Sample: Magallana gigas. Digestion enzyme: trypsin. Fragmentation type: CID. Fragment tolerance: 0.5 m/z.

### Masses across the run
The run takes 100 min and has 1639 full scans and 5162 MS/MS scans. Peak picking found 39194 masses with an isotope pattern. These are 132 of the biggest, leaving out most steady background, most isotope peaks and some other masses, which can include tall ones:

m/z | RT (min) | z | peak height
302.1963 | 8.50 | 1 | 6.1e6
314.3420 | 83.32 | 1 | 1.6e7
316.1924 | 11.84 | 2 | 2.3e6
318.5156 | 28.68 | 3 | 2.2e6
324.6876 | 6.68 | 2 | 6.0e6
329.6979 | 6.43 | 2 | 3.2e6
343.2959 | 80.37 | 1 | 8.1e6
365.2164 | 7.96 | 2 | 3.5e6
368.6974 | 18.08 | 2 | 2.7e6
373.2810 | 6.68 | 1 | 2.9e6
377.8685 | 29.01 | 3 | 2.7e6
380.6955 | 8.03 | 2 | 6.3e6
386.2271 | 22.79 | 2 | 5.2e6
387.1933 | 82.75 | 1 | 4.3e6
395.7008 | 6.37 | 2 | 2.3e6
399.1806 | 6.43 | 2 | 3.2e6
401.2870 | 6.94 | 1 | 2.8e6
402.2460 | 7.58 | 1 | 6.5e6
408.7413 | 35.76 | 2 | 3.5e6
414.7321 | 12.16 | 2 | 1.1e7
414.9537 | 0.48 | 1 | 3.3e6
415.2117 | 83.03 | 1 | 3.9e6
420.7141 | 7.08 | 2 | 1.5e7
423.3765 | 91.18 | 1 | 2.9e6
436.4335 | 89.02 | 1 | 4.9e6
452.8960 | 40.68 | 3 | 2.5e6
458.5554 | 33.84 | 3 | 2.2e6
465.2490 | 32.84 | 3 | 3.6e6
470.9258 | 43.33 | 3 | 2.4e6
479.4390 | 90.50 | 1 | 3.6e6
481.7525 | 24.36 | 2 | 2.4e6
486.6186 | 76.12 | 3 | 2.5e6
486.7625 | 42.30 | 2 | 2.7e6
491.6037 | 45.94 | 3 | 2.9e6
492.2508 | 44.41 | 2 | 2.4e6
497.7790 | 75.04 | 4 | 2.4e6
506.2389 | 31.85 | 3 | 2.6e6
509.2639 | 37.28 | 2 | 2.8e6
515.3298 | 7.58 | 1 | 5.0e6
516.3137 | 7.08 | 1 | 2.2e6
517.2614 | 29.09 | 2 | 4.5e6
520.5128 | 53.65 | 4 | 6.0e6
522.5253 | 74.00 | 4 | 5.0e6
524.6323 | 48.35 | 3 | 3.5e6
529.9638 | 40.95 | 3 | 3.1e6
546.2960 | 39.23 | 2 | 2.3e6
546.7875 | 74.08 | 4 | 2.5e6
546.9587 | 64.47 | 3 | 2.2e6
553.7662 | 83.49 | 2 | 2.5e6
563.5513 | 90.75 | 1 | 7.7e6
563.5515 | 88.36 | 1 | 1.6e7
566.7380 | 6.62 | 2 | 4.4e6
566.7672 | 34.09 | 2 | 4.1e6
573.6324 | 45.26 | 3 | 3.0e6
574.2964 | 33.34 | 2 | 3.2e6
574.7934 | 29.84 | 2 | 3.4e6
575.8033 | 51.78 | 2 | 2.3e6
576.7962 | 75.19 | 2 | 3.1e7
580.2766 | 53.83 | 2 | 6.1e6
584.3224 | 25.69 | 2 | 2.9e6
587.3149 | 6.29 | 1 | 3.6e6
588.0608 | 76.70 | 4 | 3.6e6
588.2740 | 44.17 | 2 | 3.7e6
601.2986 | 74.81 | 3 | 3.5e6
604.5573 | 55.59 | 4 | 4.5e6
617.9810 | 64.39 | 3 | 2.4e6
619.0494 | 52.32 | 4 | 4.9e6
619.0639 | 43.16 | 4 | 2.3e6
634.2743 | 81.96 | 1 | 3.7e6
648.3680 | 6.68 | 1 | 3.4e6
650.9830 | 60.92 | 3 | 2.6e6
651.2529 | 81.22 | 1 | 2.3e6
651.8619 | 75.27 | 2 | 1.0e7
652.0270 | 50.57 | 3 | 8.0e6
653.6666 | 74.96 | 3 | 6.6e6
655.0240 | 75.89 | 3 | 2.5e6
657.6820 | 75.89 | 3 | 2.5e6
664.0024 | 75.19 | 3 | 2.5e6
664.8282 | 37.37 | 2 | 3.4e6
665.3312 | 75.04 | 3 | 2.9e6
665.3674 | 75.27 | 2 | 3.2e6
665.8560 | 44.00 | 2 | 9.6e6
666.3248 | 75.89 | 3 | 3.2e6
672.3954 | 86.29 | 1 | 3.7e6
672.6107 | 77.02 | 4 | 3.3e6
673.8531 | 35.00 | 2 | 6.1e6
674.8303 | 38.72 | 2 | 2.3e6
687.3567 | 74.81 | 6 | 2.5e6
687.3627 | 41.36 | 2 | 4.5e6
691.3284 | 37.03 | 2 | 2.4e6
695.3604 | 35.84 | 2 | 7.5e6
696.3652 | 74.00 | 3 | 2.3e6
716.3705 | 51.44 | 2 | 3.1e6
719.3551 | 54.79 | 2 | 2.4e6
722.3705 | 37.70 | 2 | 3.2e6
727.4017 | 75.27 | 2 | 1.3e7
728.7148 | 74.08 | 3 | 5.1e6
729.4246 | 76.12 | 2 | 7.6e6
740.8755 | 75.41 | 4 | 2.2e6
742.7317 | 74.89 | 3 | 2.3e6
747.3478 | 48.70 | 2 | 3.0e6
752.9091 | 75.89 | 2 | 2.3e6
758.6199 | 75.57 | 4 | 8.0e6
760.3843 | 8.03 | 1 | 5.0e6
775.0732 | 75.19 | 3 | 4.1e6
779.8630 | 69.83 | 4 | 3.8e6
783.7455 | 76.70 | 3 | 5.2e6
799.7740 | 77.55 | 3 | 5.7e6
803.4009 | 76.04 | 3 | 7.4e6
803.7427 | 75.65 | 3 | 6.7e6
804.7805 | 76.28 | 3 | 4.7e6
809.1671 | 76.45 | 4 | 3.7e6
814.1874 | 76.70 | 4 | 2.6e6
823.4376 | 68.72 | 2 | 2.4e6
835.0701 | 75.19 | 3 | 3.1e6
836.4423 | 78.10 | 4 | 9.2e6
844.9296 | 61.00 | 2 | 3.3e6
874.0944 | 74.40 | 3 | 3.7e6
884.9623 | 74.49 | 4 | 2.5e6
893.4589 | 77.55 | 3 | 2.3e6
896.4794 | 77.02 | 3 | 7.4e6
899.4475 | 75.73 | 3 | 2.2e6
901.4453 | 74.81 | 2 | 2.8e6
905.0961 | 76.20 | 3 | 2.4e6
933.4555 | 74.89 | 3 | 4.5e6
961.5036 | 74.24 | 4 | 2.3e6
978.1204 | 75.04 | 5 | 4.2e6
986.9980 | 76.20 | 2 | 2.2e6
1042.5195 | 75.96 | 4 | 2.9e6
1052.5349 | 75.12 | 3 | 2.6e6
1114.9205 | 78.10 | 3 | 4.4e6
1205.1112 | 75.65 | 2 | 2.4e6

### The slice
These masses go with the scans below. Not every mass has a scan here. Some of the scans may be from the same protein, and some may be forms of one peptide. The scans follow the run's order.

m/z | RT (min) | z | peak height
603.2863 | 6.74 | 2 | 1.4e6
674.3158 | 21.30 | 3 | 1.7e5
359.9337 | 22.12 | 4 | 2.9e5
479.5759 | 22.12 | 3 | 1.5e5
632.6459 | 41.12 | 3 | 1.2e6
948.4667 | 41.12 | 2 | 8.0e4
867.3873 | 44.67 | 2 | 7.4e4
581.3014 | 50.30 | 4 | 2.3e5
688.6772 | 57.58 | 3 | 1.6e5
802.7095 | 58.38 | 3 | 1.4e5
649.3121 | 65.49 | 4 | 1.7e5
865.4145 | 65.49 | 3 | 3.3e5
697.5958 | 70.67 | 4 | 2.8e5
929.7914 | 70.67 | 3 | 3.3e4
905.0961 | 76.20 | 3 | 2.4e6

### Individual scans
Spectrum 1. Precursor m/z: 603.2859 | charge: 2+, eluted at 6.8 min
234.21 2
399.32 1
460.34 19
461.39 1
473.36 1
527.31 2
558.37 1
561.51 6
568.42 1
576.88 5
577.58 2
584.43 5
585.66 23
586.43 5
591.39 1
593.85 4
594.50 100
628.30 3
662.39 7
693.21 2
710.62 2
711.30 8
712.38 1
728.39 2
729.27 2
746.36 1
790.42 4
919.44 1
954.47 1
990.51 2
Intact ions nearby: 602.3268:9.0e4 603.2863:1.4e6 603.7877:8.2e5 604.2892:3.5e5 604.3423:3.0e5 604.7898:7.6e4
ID: QSAEQTTPESK
Estimated probability: 99%
Protein: Uncharacterized protein (CGI_10018996, K1RWS4, Magallana gigas)
Ions assigned: 234.21 (y2) | 460.34 (y4) | 461.39 (y4 isotope) | 561.51 (y5) | 594.50 (precursor-H2O++) | 628.30 (b6-NH3) | 662.39 (y6) | 728.39 (b7-H2O) | 729.27 (b7-NH3) | 746.36 (b7) | 790.42 (y7) | 954.47 (b9-H2O)

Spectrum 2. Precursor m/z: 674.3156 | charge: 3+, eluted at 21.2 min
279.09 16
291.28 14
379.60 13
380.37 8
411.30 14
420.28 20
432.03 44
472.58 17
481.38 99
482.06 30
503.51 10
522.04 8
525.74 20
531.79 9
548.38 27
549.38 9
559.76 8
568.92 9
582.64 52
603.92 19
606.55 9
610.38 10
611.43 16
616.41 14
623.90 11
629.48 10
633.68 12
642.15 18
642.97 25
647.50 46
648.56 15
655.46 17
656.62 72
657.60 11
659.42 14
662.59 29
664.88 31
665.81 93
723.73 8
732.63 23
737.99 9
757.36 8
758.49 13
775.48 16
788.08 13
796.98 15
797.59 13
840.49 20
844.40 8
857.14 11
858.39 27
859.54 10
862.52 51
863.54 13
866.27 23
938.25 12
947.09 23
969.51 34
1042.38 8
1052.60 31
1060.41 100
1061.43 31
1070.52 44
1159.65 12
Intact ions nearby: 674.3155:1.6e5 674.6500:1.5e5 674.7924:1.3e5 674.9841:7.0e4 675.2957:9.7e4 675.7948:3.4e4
ID: (-17.03)-QTSEEKGDSDVSQVKEGSK
Estimated probability: 99%
Protein: Uncharacterized protein (CGI_10018996, K1RWS4, Magallana gigas)
Ions assigned: 291.28 (y3) | 420.28 (y4) | 432.03 (y8++) | 481.38 (y9++) | 522.04 (b10-H2O++) | 548.38 (y5) | 549.38 (y5 isotope) | 582.64 (y11++) | 623.90 (b12++) | 647.50 (y6) | 648.56 (y6 isotope) | 732.63 (y14++) | 758.49 (y7-NH3) | 775.48 (y7) | 796.98 (y15++) | 858.39 (b8) | 859.54 (b8 isotope) | 862.52 (y8) | 863.54 (y8 isotope) | 866.27 (b16++) | 938.25 (b18++) | 1060.41 (b10) | 1061.43 (b10 isotope) | 1159.65 (b11)

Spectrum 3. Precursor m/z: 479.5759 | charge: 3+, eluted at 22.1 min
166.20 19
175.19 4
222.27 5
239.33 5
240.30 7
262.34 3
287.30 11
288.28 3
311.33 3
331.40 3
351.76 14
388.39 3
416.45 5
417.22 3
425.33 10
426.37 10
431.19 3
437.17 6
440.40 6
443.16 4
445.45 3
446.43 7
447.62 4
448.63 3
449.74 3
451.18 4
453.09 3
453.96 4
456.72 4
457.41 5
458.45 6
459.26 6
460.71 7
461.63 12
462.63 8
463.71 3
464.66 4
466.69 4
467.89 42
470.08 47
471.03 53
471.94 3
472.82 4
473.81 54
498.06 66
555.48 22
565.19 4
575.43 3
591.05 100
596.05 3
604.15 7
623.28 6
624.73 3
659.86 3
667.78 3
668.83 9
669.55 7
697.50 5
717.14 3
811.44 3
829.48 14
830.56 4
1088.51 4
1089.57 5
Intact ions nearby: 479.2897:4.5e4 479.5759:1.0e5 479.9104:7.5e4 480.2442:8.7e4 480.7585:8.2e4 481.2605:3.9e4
ID: QKADYEEIERR
Estimated probability: 99%
Protein: Myosin heavy chain, non-muscle (CGI_10008717, K1QXX7, Magallana gigas)
Ions assigned: 166.20 (y2++) | 175.19 (y1) | 287.30 (y4++) | 351.76 (y5++) | 416.45 (y6++) | 425.33 (b4-H2O) | 473.81 (precursor-H2O+++) | 498.06 (y7++) | 555.48 (y8++) | 591.05 (y9++) | 1088.51 (b9-H2O)

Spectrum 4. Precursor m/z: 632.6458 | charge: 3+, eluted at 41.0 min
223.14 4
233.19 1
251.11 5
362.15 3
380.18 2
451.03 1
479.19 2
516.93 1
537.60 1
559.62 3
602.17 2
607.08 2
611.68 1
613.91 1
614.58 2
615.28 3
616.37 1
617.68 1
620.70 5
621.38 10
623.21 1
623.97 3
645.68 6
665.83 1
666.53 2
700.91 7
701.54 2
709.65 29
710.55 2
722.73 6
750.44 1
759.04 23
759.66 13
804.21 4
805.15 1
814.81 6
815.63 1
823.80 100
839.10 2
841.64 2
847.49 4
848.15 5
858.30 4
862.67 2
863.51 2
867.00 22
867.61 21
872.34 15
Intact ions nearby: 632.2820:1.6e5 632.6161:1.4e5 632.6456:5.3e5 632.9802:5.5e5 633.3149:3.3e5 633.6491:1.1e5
ID: YSEVQSQLVEEEEKAK
Estimated probability: 99%
Protein: Myosin heavy chain, non-muscle (CGI_10008717, K1QXX7, Magallana gigas)
Ions assigned: 223.14 (a2) | 251.11 (b2) | 362.15 (b3-H2O) | 380.18 (b3) | 479.19 (b4) | 645.68 (y11++) | 709.65 (y12++) | 759.04 (y13++) | 823.80 (y14++)

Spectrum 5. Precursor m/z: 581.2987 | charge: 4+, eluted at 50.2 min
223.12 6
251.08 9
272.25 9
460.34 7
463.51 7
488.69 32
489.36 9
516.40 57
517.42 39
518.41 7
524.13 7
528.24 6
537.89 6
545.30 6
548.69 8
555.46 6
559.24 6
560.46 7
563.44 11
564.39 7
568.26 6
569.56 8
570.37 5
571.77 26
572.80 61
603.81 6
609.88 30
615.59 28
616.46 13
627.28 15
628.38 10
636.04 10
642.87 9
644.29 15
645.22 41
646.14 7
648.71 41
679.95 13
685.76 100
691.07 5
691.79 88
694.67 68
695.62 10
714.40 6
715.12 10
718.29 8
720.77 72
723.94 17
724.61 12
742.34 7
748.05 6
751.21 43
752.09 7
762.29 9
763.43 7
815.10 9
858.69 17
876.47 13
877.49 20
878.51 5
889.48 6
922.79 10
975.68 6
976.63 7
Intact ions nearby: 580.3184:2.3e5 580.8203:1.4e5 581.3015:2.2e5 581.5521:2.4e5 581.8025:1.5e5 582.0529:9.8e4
Relative to scan 4, the neutral mass is about 426.25 Da heavier. Shared peaks include scan 4's b2. Moved by the same mass, divided by the ion's charge: scan 4's y11++ to 858.69 (y15++ here), y12++ to 922.79 (y16++ here).
ID: YSEVQSQLVEEEEKAKQLGK
Estimated probability: 90%
Protein: Myosin heavy chain, non-muscle (CGI_10008717, K1QXX7, Magallana gigas)
Ions assigned: 251.08 (b2) | 555.46 (y5-H2O) | 572.80 (y15+++) | 615.59 (y16+++) | 627.28 (y6-NH3) | 636.04 (y11-H2O++) | 644.29 (y6) | 645.22 (y11++) | 648.71 (y17+++) | 691.79 (y18+++) | 694.67 (y12++) | 720.77 (y19+++) | 751.21 (y13++) | 815.10 (y14++) | 858.69 (y15++) | 922.79 (y16++)

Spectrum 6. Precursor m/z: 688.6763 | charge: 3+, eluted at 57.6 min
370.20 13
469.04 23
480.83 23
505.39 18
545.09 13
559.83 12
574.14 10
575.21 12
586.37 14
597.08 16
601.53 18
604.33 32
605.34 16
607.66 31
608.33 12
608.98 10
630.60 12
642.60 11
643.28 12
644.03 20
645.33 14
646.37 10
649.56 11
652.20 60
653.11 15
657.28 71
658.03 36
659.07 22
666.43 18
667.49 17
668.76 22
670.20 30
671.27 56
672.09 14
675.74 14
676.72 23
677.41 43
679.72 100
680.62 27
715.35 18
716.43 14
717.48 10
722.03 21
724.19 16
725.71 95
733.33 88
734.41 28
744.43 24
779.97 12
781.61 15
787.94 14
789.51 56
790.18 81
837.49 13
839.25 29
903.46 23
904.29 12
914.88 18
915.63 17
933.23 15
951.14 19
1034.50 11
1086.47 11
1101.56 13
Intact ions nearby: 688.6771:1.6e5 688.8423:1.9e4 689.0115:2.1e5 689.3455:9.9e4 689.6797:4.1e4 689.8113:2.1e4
ID: EEEVQFTLQKVEEEGAAK
Estimated probability: 99%
Protein: Myosin heavy chain, non-muscle (CGI_10008717, K1QXX7, Magallana gigas)
Ions assigned: 370.20 (b3-H2O) | 480.83 (y9++) | 545.09 (y10++) | 601.53 (y11++) | 604.33 (y6) | 605.34 (y6 isotope) | 652.20 (y12++) | 666.43 (b11++) | 715.35 (y7-H2O) | 725.71 (y13++) | 733.33 (y7) | 734.41 (y7 isotope) | 789.51 (y14++) | 839.25 (y15++) | 903.46 (y16++)

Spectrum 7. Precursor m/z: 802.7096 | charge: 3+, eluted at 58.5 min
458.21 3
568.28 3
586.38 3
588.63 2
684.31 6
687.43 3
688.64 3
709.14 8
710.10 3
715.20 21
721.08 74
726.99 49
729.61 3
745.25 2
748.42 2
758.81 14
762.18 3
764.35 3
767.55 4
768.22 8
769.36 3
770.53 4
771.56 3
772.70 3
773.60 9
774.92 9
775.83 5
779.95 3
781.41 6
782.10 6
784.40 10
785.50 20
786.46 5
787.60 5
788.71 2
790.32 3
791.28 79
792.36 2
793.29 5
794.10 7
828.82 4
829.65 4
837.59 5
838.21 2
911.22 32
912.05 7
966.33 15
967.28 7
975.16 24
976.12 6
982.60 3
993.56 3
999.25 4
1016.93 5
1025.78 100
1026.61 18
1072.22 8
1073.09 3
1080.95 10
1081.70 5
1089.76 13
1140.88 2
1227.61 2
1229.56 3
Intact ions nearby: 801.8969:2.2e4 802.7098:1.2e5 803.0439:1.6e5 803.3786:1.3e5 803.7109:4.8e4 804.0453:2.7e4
ID: DLQTQM(+15.99)QELQEDLDAEKEAR
Estimated probability: 99%
Protein: Myosin heavy chain, non-muscle (CGI_10008717, K1QXX7, Magallana gigas)
Ions assigned: 458.21 (b4) | 568.28 (b5-H2O) | 586.38 (b5) | 709.14 (y12++) | 715.20 (b6-H2O) | 726.99 (y18+++) | 773.60 (y13++) | 837.59 (y14++) | 911.22 (y15++) | 966.33 (y16-H2O++ or y16-NH3++) | 975.16 (y16++) | 1025.78 (y17++) | 1089.76 (y18++)

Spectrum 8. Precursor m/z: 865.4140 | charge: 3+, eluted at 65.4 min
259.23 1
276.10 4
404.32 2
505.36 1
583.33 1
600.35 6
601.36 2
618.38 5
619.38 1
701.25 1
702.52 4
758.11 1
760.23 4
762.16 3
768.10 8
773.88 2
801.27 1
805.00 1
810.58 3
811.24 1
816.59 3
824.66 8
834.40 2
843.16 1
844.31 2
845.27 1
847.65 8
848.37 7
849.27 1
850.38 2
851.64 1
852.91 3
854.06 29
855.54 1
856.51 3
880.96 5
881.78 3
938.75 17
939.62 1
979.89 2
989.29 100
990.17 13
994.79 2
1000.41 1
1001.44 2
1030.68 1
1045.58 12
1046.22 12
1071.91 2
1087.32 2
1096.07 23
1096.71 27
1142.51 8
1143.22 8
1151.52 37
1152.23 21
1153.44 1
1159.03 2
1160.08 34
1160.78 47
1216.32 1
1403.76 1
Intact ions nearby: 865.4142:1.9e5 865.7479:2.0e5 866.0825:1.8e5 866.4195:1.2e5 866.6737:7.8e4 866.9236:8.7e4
ID: FQQTITDLEDQLEEEEQSRQK
Estimated probability: 99%
Protein: Myosin heavy chain, non-muscle (CGI_10008717, K1QXX7, Magallana gigas)
Ions assigned: 276.10 (b2) | 600.35 (b5-H2O) | 618.38 (b5) | 619.38 (b5 isotope) | 760.23 (y12++) | 824.66 (y13++) | 880.96 (y14++) | 938.75 (y15++) | 989.29 (y16++) | 1045.58 (y17++) | 1096.07 (y18++) | 1160.08 (y19++) | 1160.78 (b19++)

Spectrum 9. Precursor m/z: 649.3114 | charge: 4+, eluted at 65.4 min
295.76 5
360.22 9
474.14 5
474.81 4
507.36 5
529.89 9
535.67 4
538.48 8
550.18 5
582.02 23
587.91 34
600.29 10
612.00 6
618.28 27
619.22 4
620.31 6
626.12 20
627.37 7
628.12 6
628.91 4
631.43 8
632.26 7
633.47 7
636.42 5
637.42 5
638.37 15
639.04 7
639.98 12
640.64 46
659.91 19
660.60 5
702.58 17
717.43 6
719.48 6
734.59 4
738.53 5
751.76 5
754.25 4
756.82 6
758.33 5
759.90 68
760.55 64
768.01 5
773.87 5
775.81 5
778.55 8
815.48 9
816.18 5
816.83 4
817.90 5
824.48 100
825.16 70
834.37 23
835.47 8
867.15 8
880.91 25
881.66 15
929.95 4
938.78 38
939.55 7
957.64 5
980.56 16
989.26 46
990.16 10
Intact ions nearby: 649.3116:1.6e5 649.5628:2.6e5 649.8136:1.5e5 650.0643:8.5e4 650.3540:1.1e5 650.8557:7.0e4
The same neutral mass as scan 8, in a different charge state and at about the same time. Recurring here: that scan's b5, y12++, y13++, y14++, y15++ and y16++.
ID: FQQTITDLEDQLEEEEQSRQK
Estimated probability: 99%
Protein: Myosin heavy chain, non-muscle (CGI_10008717, K1QXX7, Magallana gigas)
Ions assigned: 360.22 (b6++) | 587.91 (y14+++) | 600.29 (b5-H2O) | 618.28 (b5) | 619.22 (b5 isotope) | 626.12 (y15+++) | 638.37 (y10++) | 659.91 (y16+++) | 702.58 (y11++) | 719.48 (b6) | 759.90 (y12++) | 815.48 (y13-H2O++) | 824.48 (y13++) | 834.37 (b7) | 835.47 (b7 isotope) | 880.91 (y14++) | 938.78 (y15++) | 989.26 (y16++)

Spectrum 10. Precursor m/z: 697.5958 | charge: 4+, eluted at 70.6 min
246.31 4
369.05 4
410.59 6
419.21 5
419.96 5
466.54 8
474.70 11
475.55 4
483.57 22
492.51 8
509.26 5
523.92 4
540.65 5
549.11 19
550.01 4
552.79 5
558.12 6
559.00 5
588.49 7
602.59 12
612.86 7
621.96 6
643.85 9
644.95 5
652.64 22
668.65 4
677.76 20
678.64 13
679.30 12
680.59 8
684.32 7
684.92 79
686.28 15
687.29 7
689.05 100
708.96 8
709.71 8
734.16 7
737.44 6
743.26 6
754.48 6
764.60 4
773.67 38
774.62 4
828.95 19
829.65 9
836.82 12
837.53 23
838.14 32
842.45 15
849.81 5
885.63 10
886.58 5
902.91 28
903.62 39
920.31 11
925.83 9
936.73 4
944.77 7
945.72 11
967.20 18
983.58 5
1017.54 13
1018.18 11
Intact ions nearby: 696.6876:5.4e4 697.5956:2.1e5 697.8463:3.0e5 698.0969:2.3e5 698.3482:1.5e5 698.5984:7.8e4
ID: QLRDLQTQMQELQEDLDAEKEAR
Estimated probability: 99%
Protein: Myosin heavy chain, non-muscle (CGI_10008717, K1QXX7, Magallana gigas)
Ions assigned: 246.31 (y2) | 466.54 (y8++) | 602.59 (y15+++) | 621.96 (b10++) | 652.64 (y11++) | 686.28 (b11++ or y6-NH3) | 708.96 (y12++) | 737.44 (b6-NH3) | 754.48 (b6) | 773.67 (y13++) | 837.53 (y14++ or b7-H2O) | 902.91 (y15++) | 967.20 (y16++) | 983.58 (b8) | 1017.54 (y17++)

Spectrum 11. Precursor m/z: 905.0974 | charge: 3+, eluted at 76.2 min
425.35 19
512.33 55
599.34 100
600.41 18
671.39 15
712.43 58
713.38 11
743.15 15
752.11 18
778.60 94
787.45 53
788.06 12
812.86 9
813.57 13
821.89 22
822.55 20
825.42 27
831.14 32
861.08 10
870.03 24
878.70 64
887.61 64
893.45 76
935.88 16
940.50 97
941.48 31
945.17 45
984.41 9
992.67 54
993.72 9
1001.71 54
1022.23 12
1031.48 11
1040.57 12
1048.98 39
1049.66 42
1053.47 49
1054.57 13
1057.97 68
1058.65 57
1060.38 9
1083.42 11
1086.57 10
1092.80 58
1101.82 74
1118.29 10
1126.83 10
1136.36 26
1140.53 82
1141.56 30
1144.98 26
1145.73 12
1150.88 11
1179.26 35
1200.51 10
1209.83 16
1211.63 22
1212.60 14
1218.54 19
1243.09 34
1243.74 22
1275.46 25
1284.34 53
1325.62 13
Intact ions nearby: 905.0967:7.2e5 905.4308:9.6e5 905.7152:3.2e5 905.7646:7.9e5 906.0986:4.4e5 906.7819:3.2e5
ID: EVGAGEKPENDDFNASLDILSSFMK
Estimated probability: 99%
Protein: Uncharacterized protein (CGI_10018996, K1RWS4, Magallana gigas)
Ions assigned: 425.35 (y3) | 512.33 (y4) | 599.34 (y5) | 600.41 (y5 isotope) | 671.39 (b7) | 712.43 (y6) | 713.38 (y6 isotope) | 752.11 (b14++) | 787.45 (b15++) | 821.89 (b16-H2O++) | 825.42 (y7) | 831.14 (b16++) | 887.61 (b17++) | 940.50 (y8) | 941.48 (y8 isotope) | 945.17 (b18++) | 992.67 (b19-H2O++) | 1001.71 (b19++) | 1022.23 (y18++) | 1053.47 (y9) | 1054.57 (y9 isotope) | 1057.97 (b20++) | 1101.82 (b21++) | 1140.53 (y10) | 1141.56 (y10 isotope) | 1144.98 (b22++) | 1150.88 (y20++) | 1179.26 (y21++) | 1209.83 (b23-H2O++) | 1211.63 (y11) | 1212.60 (y11 isotope) | 1218.54 (b23++) | 1243.09 (y23++) | 1284.34 (b24++) | 1325.62 (y12)

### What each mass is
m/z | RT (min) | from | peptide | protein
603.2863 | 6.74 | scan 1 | QSAEQTTPESK | Uncharacterized protein (K1RWS4)
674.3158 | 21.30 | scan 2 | (-17.03)-QTSEEKGDSDVSQVKEGSK | Uncharacterized protein (K1RWS4)
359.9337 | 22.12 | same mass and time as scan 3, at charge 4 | QKADYEEIERR | Myosin heavy chain, non-muscle (K1QXX7)
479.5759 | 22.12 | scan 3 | QKADYEEIERR | Myosin heavy chain, non-muscle (K1QXX7)
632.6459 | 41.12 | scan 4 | YSEVQSQLVEEEEKAK | Myosin heavy chain, non-muscle (K1QXX7)
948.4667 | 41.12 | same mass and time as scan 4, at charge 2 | YSEVQSQLVEEEEKAK | Myosin heavy chain, non-muscle (K1QXX7)
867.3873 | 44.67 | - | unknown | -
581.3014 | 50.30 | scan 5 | YSEVQSQLVEEEEKAKQLGK | Myosin heavy chain, non-muscle (K1QXX7)
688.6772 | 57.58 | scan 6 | EEEVQFTLQKVEEEGAAK | Myosin heavy chain, non-muscle (K1QXX7)
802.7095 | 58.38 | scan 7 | DLQTQM(+15.99)QELQEDLDAEKEAR | Myosin heavy chain, non-muscle (K1QXX7)
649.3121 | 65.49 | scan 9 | FQQTITDLEDQLEEEEQSRQK | Myosin heavy chain, non-muscle (K1QXX7)
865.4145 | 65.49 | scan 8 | FQQTITDLEDQLEEEEQSRQK | Myosin heavy chain, non-muscle (K1QXX7)
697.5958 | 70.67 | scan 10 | QLRDLQTQMQELQEDLDAEKEAR | Myosin heavy chain, non-muscle (K1QXX7)
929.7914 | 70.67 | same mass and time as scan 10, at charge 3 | QLRDLQTQMQELQEDLDAEKEAR | Myosin heavy chain, non-muscle (K1QXX7)
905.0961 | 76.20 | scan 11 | EVGAGEKPENDDFNASLDILSSFMK | Uncharacterized protein (K1RWS4)

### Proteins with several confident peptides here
- Scans 1, 2 and 11: 3 peptides of Uncharacterized protein (CGI_10018996, K1RWS4, Magallana gigas). These scans cover residues 212-241 and 290-314 of its 474 residues.
- Scans 3, 4, 5, 6, 7, 8, 9 and 10: 7 peptides of Myosin heavy chain, non-muscle (CGI_10008717, K1QXX7, Magallana gigas). These scans cover residues 635-645, 712-732, 772-791, 853-870 and 876-898 of its 1727 residues.